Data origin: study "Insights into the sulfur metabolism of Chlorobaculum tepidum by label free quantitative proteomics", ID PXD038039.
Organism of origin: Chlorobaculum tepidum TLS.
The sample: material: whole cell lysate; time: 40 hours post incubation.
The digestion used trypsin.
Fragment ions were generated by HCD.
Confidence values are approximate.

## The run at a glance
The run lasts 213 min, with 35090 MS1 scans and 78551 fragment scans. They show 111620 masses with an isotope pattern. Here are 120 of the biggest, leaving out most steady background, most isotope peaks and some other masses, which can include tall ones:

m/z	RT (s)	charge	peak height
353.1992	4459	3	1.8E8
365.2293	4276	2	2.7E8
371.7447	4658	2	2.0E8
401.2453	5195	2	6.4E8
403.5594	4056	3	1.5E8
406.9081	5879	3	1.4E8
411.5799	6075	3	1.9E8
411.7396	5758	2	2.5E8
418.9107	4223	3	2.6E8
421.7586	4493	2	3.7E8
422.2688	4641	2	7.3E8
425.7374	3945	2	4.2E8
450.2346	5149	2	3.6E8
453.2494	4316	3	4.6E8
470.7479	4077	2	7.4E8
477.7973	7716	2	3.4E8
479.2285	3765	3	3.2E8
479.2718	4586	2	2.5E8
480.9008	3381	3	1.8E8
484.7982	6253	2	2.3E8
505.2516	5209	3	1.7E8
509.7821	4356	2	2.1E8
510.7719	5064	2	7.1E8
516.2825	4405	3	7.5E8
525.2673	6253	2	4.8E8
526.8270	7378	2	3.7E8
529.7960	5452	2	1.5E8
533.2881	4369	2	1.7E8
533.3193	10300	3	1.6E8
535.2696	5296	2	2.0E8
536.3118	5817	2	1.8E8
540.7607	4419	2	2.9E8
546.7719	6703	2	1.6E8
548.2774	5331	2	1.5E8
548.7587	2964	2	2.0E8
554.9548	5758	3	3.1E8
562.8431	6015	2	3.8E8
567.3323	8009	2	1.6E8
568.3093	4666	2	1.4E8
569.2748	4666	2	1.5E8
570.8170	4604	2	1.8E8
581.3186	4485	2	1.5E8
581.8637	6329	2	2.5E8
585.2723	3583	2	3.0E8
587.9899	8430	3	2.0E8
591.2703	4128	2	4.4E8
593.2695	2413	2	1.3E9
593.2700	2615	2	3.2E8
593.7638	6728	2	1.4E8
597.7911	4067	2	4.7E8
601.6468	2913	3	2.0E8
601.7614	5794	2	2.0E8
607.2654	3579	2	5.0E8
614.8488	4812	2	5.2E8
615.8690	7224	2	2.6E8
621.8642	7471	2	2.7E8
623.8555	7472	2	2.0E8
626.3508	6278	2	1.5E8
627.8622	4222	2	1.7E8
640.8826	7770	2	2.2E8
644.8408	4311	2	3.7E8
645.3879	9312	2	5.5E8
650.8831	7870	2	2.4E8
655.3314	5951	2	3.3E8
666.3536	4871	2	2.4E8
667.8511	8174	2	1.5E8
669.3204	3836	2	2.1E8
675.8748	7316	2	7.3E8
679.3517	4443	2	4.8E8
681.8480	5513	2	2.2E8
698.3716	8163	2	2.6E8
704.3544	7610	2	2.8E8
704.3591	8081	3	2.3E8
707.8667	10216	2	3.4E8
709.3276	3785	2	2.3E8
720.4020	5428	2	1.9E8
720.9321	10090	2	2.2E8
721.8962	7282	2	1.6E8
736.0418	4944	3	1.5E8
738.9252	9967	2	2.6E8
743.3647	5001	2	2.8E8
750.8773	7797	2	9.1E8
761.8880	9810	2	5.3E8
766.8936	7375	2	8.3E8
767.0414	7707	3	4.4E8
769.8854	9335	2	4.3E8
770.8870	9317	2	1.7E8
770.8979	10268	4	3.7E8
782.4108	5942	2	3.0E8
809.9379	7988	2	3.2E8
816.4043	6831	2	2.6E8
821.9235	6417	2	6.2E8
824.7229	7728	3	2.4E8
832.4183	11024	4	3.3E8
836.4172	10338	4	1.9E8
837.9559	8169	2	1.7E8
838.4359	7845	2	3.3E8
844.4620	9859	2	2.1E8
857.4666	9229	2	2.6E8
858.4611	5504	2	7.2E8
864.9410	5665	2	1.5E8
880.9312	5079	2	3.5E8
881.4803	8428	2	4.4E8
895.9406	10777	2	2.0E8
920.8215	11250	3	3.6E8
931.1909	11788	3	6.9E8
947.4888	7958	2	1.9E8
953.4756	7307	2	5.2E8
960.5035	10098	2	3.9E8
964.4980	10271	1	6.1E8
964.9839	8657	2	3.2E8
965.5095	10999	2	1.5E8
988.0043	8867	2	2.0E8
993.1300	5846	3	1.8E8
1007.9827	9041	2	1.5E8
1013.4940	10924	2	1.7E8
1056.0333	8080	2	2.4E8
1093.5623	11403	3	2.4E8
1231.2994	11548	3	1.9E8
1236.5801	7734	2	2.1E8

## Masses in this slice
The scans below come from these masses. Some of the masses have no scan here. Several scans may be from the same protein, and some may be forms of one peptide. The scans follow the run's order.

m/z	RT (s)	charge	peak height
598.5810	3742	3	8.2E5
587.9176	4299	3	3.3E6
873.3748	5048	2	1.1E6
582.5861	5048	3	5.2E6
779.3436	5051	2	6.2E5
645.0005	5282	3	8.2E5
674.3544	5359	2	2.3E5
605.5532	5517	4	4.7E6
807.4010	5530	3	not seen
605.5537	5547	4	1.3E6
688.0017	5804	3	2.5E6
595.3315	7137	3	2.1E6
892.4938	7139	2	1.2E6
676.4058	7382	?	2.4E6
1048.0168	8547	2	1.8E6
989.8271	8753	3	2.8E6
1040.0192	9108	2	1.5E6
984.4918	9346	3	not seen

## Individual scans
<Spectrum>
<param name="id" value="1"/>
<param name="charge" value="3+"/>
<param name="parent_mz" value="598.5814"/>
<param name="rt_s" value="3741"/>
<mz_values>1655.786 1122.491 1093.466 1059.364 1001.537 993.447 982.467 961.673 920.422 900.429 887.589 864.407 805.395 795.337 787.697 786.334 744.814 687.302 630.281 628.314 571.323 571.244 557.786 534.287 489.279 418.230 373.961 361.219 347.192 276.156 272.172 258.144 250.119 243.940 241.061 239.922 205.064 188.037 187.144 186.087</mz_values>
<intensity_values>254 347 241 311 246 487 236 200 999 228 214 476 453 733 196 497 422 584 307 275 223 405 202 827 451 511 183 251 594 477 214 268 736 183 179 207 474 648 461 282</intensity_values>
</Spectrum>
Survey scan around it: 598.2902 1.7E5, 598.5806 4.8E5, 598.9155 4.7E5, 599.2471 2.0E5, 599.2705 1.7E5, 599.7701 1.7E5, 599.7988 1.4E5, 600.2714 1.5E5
Sequence: GM(ox)TDGGHEEDW(diox)IAAEK - 85%; alternatively none of these - 15%
From: DUF2934 domain-containing protein (CT1201, Q8KD53)
Peak labels: 276.156 y2; 347.192 y3; 418.230 y4; 864.407 y7; 993.447 y8; 1122.491 y9; 630.281 y10++; 687.302 y12++; 744.814 y13++; 795.337 y14++; 205.064 b2; 258.144 y2-H2O; 786.334 y14-H2O++

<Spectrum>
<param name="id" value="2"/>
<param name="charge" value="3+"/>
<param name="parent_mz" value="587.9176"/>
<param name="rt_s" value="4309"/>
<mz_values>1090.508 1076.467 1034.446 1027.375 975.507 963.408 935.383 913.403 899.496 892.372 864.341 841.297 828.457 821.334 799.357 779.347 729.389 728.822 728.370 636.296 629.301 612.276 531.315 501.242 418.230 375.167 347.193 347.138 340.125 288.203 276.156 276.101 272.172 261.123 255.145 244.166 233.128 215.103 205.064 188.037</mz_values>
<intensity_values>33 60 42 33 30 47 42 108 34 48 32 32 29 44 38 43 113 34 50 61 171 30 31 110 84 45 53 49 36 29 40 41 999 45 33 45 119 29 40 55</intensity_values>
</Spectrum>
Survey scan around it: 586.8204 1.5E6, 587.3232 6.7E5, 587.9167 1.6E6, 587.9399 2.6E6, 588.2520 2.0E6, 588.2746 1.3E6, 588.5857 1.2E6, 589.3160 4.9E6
Against scan 1, the neutral mass is about 31.99 Da lighter. The peaks in common include that scan's b2, y2, y3 and y4. Shifted by that mass, divided by the ion's charge: scan 1's y9 to 1090.508, y13++ to 728.822, y14++ to 779.347.
Sequence: GM(ox)TDGGHEEDWIAAEK - 90%
From: DUF2934 domain-containing protein (CT1201, Q8KD53)
Peak labels: 276.156 y2; 347.193 y3; 418.230 y4; 531.315 y5; 1090.508 y9; 728.822 y13++; 779.347 y14++; 205.064 b2

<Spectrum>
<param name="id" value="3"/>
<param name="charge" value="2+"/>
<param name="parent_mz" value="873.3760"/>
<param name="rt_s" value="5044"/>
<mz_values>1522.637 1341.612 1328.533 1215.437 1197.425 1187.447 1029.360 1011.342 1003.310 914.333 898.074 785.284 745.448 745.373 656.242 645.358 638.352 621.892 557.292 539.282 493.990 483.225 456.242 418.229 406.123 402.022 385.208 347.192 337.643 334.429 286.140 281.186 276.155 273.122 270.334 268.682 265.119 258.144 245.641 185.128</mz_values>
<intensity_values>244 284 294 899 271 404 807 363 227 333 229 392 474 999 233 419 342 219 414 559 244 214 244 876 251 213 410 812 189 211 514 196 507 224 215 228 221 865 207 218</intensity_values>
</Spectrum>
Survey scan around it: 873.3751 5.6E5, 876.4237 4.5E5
Against scan 2, this peptide measures about 15.99 Da lighter. The peaks in common include scan 2's y2, y3 and y4.
Sequence: GMTDGGHEEDWIAAEK - 99%
From: DUF2934 domain-containing protein (CT1201, Q8KD53)
Peak labels: 276.155 y2; 347.192 y3; 418.229 y4; 1341.612 y12; 656.242 b7; 785.284 b8; 914.333 b9; 1029.360 b10; 1215.437 b11; 1328.533 b12; 258.144 y2-H2O; 1011.342 b10-H2O; 1197.425 b11-H2O; 1187.447 a11; 185.128 int(IA); 385.208 int(IAAE)

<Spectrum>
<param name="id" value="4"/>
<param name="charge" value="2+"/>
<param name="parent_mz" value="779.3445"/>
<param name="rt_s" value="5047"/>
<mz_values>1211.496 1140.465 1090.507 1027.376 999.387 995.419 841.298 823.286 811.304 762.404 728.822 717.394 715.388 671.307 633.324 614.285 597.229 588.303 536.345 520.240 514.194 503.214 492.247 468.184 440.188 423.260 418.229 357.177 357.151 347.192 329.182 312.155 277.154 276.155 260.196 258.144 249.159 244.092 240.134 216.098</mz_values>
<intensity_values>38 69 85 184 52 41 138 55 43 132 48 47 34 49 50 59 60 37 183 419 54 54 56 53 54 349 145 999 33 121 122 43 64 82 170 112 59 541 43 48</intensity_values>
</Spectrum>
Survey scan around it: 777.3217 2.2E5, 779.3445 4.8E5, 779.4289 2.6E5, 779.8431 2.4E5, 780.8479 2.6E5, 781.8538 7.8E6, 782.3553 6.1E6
Against scan 3, this peptide measures about 188.06 Da lighter. Recurring here: that scan's y2, y3 and y4. Moved by the same mass: scan 3's b7 to 468.184 (b5 here), b8 to 597.229 (b6 here), b10 to 841.298 (b8 here), b11 to 1027.376 (b9 here), b12 to 1140.465 (b10 here).
Sequence: TDGGHEEDWIAAEK - 99%
From: DUF2934 domain-containing protein (CT1201, Q8KD53)
Peak labels: 276.155 y2; 347.192 y3; 418.229 y4; 717.394 y6; 1090.507 y9; 614.285 y10++; 671.307 y12++; 728.822 y13++; 468.184 b5; 597.229 b6; 841.298 b8; 1027.376 b9; 514.194 b9++; 1140.465 b10; 1211.496 b11; 258.144 y2-H2O; 329.182 y3-H2O; 823.286 b8-H2O; 440.188 a5; 999.387 a9

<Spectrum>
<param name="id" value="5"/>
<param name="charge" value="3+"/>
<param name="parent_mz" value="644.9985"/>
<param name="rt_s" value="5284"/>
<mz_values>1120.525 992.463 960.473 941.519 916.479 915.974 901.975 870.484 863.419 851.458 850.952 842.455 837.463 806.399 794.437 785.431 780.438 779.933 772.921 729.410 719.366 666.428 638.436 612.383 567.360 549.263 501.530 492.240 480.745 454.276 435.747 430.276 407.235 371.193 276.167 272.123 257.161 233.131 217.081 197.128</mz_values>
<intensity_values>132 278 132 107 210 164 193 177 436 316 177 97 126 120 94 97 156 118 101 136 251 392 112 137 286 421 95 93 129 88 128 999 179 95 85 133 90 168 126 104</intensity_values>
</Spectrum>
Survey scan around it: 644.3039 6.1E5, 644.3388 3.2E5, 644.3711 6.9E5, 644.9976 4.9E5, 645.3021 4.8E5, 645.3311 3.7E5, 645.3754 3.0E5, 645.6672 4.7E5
Sequence: RPTVLVM(ox)GAEGSGLGSETR - 99%
From: SpoU rRNA methylase family protein (CT1627, Q8KC03)
Peak labels: 276.167 y2; 492.240 y4; 549.263 y5; 719.366 y7; 806.399 y8; 863.419 y9; 992.463 y10; 1120.525 y12; 454.276 b4; 567.360 b5; 666.428 b6; 407.235 b7++; 870.484 b8; 435.747 b8++; 941.519 b9; 638.436 a6; 217.081 int(SE)

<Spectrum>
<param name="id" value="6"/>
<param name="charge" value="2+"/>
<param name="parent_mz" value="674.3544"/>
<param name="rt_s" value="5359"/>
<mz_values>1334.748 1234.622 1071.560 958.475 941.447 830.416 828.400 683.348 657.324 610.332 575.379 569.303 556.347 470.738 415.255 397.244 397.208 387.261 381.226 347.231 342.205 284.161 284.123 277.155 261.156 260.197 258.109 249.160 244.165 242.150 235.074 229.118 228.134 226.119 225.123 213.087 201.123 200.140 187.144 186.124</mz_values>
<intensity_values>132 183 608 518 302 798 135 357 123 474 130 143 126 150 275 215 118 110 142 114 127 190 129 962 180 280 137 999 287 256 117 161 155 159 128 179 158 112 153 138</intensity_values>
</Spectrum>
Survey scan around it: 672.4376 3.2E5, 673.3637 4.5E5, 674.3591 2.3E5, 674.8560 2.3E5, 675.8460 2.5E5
Sequence: IYLQFNTSHPK - 99%
From: SpoU rRNA methylase family protein (CT1627, Q8KC03)
Peak labels: 244.165 y2; 381.226 y3; 569.303 y5; 683.348 y6; 830.416 y7; 958.475 y8; 1071.560 y9; 1234.622 y10; 277.155 b2; 941.447 y8-NH3; 470.738 y8-H2O++; 249.160 a2; 242.150 int(LQ)

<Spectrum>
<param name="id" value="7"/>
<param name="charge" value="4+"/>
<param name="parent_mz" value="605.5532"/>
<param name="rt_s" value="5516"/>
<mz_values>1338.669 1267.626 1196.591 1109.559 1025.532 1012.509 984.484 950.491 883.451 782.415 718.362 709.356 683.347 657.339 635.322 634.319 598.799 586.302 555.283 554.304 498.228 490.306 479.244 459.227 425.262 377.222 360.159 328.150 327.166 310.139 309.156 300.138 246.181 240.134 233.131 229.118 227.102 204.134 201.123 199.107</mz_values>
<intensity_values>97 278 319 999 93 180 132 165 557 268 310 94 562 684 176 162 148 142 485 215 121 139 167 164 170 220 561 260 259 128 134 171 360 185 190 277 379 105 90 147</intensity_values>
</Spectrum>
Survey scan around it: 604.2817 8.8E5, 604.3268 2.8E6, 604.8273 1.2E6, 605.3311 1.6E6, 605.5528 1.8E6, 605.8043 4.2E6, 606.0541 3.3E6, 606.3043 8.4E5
Sequence: ASAKPMAPETPAASPETVEEHIR - 99%
From: DUF2934 domain-containing protein (CT1201, Q8KD53)
Peak labels: 425.262 y3; 554.304 y4; 683.347 y5; 782.415 y6; 1012.509 y8; 1109.559 y9; 555.283 y9++; 1196.591 y10; 598.799 y10++; 1267.626 y11; 634.319 y11++; 1338.669 y12; 718.362 y13++; 479.244 y13+++; 586.302 b6; 657.339 b7; 984.484 b10; 709.356 y13-H2O++; 199.107 int(TP); 201.123 int(TV); 227.102 int(PE); 229.118 int(VE); 240.134 int(PAA); 300.138 int(PMA); 310.139 int(PET-H2O); 327.166 int(PAAS); 328.150 int(PET)

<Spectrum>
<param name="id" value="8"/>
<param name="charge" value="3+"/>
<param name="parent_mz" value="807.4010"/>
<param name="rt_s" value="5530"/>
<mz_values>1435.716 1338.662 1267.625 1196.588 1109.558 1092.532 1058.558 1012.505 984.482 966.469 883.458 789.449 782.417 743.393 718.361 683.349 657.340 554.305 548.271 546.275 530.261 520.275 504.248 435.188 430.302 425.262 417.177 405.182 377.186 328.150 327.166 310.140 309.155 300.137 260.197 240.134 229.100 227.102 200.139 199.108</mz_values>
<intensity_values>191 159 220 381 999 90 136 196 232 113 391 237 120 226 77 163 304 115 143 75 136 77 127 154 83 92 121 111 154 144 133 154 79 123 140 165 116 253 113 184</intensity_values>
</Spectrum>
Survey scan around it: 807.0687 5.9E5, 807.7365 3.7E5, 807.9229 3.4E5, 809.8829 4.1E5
Sequence: ASAKPMAPETPAASPETVEEHIR picked at isotope +1 - 99%
From: DUF2934 domain-containing protein (CT1201, Q8KD53)
Peak labels: 425.262 y3; 554.305 y4; 683.349 y5; 782.417 y6; 883.458 y7; 1012.505 y8; 1109.558 y9; 1196.588 y10; 1267.625 y11; 1338.662 y12; 1435.716 y13; 718.361 y13++; 657.340 b7; 984.482 b10; 1092.532 y9-NH3; 546.275 y9-H2O++; 966.469 b10-H2O; 199.108 int(TP); 200.139 int(AK); 227.102 int(PE); 229.100 int(PM); 240.134 int(PAA); 300.137 int(PMA); 310.140 int(PET-H2O); 327.166 int(PAAS); 328.150 int(PET)

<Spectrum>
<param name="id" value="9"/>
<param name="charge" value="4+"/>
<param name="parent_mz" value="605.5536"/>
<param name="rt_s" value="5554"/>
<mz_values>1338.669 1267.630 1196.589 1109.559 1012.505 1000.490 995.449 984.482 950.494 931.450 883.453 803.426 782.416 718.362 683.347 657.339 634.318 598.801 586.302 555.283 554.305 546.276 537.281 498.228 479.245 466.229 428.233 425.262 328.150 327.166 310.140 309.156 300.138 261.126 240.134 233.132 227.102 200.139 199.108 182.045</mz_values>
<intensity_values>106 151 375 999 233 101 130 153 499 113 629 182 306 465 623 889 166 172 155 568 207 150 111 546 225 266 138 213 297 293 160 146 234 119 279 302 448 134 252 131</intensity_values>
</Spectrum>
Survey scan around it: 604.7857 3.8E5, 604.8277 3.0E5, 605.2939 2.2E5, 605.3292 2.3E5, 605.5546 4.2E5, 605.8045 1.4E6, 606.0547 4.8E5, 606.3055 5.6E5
The same precursor as scan 7. Shared peaks include that scan's y9++, y10, y10++, y11, y11++, y12, y13++ and y13+++.
Sequence: ASAKPMAPETPAASPETVEEHIR - 99%
From: DUF2934 domain-containing protein (CT1201, Q8KD53)
Peak labels: 425.262 y3; 554.305 y4; 683.347 y5; 782.416 y6; 1012.505 y8; 1109.559 y9; 555.283 y9++; 1196.589 y10; 598.801 y10++; 1267.630 y11; 634.318 y11++; 1338.669 y12; 718.362 y13++; 479.245 y13+++; 586.302 b6; 657.339 b7; 984.482 b10; 537.281 y4-NH3; 546.276 y9-H2O++; 199.108 int(TP); 200.139 int(AK); 227.102 int(PE); 240.134 int(PAA); 300.138 int(PMA); 310.140 int(PET-H2O); 327.166 int(PAAS); 328.150 int(PET); 428.233 int(AKPM)

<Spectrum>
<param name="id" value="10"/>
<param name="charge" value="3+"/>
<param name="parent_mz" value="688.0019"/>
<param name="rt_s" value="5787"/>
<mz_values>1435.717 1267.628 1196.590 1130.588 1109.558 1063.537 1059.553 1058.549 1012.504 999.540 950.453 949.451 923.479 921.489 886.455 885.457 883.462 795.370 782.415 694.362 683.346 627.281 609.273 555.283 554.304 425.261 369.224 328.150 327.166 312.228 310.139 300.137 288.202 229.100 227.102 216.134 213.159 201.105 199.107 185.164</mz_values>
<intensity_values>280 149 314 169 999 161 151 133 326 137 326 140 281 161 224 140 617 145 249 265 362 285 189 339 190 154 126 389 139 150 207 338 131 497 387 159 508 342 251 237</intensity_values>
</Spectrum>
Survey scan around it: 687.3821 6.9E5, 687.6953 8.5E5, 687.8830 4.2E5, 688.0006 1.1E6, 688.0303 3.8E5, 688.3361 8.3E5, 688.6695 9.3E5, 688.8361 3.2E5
Compared with scan 7, the neutral mass is about 357.20 Da lighter. Recurring here: that scan's y4, y5, y6, y8, y9, y9++, y10 and y11. Shifted by that mass: that scan's b6 to 229.100 (b2 here), b7 to 300.137 (b3 here), b10 to 627.281 (b6 here).
Sequence: PMAPETPAASPETVEEHIR - 99%
From: DUF2934 domain-containing protein (CT1201, Q8KD53)
Peak labels: 288.202 y2; 425.261 y3; 554.304 y4; 683.346 y5; 782.415 y6; 883.462 y7; 1012.504 y8; 1109.558 y9; 555.283 y9++; 1196.590 y10; 1267.628 y11; 1435.717 y13; 229.100 b2; 300.137 b3; 627.281 b6; 795.370 b8; 609.273 b6-H2O; 201.105 a2; 199.107 int(TP); 227.102 int(PE); 310.139 int(PET-H2O); 327.166 int(PAAS); 328.150 int(PET)

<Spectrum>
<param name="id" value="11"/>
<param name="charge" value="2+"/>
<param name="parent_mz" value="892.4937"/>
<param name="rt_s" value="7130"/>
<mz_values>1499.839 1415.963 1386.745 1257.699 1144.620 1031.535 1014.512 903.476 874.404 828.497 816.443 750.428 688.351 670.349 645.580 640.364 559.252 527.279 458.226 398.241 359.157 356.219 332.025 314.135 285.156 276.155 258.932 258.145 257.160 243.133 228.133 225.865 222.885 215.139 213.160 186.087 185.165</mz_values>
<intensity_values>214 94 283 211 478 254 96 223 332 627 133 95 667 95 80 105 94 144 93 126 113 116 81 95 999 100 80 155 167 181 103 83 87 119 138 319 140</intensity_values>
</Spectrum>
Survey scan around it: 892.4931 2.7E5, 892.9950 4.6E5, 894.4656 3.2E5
Sequence: NAVIELLQSKPESVEK - 99%
From: SpoU rRNA methylase family protein (CT1627, Q8KC03)
Peak labels: 276.155 y2; 688.351 y6; 816.443 y7; 903.476 y8; 1031.535 y9; 1144.620 y10; 1257.699 y11; 1386.745 y12; 1499.839 y13; 186.087 b2; 285.156 b3; 398.241 b4; 527.279 b5; 640.364 b6; 258.145 y2-H2O; 1014.512 y9-NH3; 257.160 a3; 185.165 int(VI-CO); 213.160 int(VI); 215.139 int(IE-CO); 243.133 int(IE); 314.135 int(PES); 356.219 int(IEL)

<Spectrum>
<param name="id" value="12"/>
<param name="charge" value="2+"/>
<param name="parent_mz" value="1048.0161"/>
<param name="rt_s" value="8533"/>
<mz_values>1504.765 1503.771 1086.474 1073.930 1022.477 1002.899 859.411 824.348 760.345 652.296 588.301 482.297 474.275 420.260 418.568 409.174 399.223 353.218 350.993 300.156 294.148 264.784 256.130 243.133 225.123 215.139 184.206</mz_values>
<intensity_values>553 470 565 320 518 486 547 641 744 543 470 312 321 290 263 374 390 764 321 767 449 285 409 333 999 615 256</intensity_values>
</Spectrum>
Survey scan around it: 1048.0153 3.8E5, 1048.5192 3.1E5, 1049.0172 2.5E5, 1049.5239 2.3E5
Sequence: ELGVEPASILYVGDSGVDM(ox)K - 90%
From: phosphoglycolate phosphatase (gph, Q8KE05)
Peak labels: 294.148 y2; 409.174 y3; 652.296 y6; 824.348 y8; 1086.474 y10; 243.133 b2; 300.156 b3; 399.223 b4; 588.301 y6-CH4SO; 760.345 y8-CH4SO; 859.411 y9-CH4SO; 1022.477 y10-CH4SO; 1503.771 y15-CH4SO; 225.123 b2-H2O; 215.139 a2; 256.130 int(PAS); 482.297 int(PASIL); 1504.765 y15-CH4SO 13C

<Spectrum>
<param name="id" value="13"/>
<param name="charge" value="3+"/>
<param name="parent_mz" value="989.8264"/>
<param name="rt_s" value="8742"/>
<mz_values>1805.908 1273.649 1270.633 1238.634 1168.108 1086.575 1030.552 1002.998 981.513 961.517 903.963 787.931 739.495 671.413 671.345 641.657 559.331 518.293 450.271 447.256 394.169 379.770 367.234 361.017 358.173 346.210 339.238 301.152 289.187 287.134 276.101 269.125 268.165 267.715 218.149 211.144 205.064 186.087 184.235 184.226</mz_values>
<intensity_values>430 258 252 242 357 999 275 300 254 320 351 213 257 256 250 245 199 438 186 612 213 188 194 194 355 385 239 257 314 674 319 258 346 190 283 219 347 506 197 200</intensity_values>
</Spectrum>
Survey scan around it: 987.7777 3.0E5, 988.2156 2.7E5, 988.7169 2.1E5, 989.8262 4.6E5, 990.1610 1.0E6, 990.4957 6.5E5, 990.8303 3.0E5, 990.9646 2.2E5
Sequence: TANAAGM(ox)YPLGVTWGYRPGDELLATGAAK - 90%
From: phosphoglycolate phosphatase (gph, Q8KE05)
Peak labels: 218.149 y2; 289.187 y3; 346.210 y4; 447.256 y5; 518.293 y6; 1805.908 y17; 981.513 y19++; 1086.575 y21++; 1168.108 y22++; 287.134 b3; 358.173 b4; 269.125 b3-H2O; 186.087 int(AN); 205.064 int(GM(ox)); 211.144 int(PL); 268.165 int(PLG); 276.101 int(AGM(ox)); 301.152 int(ATGA); 367.234 int(PLGV)

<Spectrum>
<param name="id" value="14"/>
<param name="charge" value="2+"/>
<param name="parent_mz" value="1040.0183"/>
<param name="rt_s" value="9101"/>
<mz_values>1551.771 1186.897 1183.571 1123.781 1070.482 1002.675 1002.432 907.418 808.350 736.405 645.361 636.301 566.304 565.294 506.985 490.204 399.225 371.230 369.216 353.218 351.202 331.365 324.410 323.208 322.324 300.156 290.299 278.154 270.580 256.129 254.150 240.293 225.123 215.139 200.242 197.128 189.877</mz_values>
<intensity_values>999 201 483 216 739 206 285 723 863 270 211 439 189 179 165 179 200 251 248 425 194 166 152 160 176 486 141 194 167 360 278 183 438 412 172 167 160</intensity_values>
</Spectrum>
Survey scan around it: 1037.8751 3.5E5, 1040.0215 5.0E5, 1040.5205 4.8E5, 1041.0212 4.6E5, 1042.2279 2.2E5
Relative to scan 12, this peptide measures about 16.00 Da lighter. The peaks in common include that scan's b3 and b4. Moved by the same mass: scan 12's y2 to 278.154, y6 to 636.301, y8 to 808.350, y10 to 1070.482.
Sequence: ELGVEPASILYVGDSGVDMK - 90%
From: phosphoglycolate phosphatase (gph, Q8KE05)
Peak labels: 278.154 y2; 636.301 y6; 808.350 y8; 907.418 y9; 1070.482 y10; 1183.571 y11; 1551.771 y15; 300.156 b3; 399.225 b4; 225.123 b2-H2O; 215.139 a2; 371.230 a4; 256.129 int(PAS); 369.216 int(PASI); 645.361 int(PASILY)

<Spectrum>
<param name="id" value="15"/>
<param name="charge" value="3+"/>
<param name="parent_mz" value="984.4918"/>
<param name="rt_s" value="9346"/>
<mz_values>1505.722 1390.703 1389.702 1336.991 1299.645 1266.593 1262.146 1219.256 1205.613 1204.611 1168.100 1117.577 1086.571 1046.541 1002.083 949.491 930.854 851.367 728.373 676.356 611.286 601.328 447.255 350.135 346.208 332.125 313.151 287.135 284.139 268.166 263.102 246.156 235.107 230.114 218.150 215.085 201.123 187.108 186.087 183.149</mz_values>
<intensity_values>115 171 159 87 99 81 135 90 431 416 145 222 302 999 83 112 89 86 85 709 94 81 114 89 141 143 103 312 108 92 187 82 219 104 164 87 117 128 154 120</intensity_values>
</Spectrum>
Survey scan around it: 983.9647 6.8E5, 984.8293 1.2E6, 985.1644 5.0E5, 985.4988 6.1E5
Relative to scan 13, the neutral mass is about 16.00 Da lighter. Shared peaks include scan 13's b3, y2, y4, y5, y21++ and y22++.
Sequence: TANAAGMYPLGVTWGYRPGDELLATGAAK - 90%
From: phosphoglycolate phosphatase (gph, Q8KE05)
Peak labels: 218.150 y2; 346.208 y4; 447.255 y5; 1086.571 y21++; 1168.100 y22++; 1262.146 y24++; 287.135 b3; 201.123 y2-NH3
Likely co-fragmented peptide: DFSLDGQSAPSSVPWFAR, 2+, precursor 983.97. Ions: 246.156 y2; 263.102 b2; 350.135 b3; 676.356 y5; 949.491 y8; 1046.541 y9; 1117.577 y10; 1204.611 y11

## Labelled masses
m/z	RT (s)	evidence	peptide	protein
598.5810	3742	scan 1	GM(ox)TDGGHEEDW(diox)IAAEK	DUF2934 domain-containing protein (Q8KD53)
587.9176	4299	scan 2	GM(ox)TDGGHEEDWIAAEK	DUF2934 domain-containing protein (Q8KD53)
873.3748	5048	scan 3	GMTDGGHEEDWIAAEK	DUF2934 domain-containing protein (Q8KD53)
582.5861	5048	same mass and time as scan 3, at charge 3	GMTDGGHEEDWIAAEK	DUF2934 domain-containing protein (Q8KD53)
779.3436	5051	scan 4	TDGGHEEDWIAAEK	DUF2934 domain-containing protein (Q8KD53)
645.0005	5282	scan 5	RPTVLVM(ox)GAEGSGLGSETR	SpoU rRNA methylase family protein (Q8KC03)
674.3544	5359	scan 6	IYLQFNTSHPK	SpoU rRNA methylase family protein (Q8KC03)
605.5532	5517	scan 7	ASAKPMAPETPAASPETVEEHIR	DUF2934 domain-containing protein (Q8KD53)
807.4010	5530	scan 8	ASAKPMAPETPAASPETVEEHIR picked at isotope +1	DUF2934 domain-containing protein (Q8KD53)
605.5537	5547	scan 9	ASAKPMAPETPAASPETVEEHIR	DUF2934 domain-containing protein (Q8KD53)
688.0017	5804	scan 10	PMAPETPAASPETVEEHIR	DUF2934 domain-containing protein (Q8KD53)
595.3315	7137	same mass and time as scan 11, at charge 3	NAVIELLQSKPESVEK	SpoU rRNA methylase family protein (Q8KC03)
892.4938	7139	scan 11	NAVIELLQSKPESVEK	SpoU rRNA methylase family protein (Q8KC03)
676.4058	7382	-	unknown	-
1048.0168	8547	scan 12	ELGVEPASILYVGDSGVDM(ox)K	gph
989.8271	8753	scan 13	TANAAGM(ox)YPLGVTWGYRPGDELLATGAAK	gph
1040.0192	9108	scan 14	ELGVEPASILYVGDSGVDMK	gph
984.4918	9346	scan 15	TANAAGMYPLGVTWGYRPGDELLATGAAK	gph

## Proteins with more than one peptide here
- Scans 1, 2, 3, 4, 7, 8, 9 and 10: 4 peptides of DUF2934 domain-containing protein (CT1201, Q8KD53). These scans cover residues 59-81 and 92-107 of its 111 residues.
- Scans 5, 6 and 11: 3 peptides of SpoU rRNA methylase family protein (CT1627, Q8KC03). These scans cover residues 23-49 and 202-220 of its 257 residues.
- Scans 12, 13, 14 and 15: 2 peptides of phosphoglycolate phosphatase (gph, Q8KE05). These scans cover residues 163-211 of its 225 residues.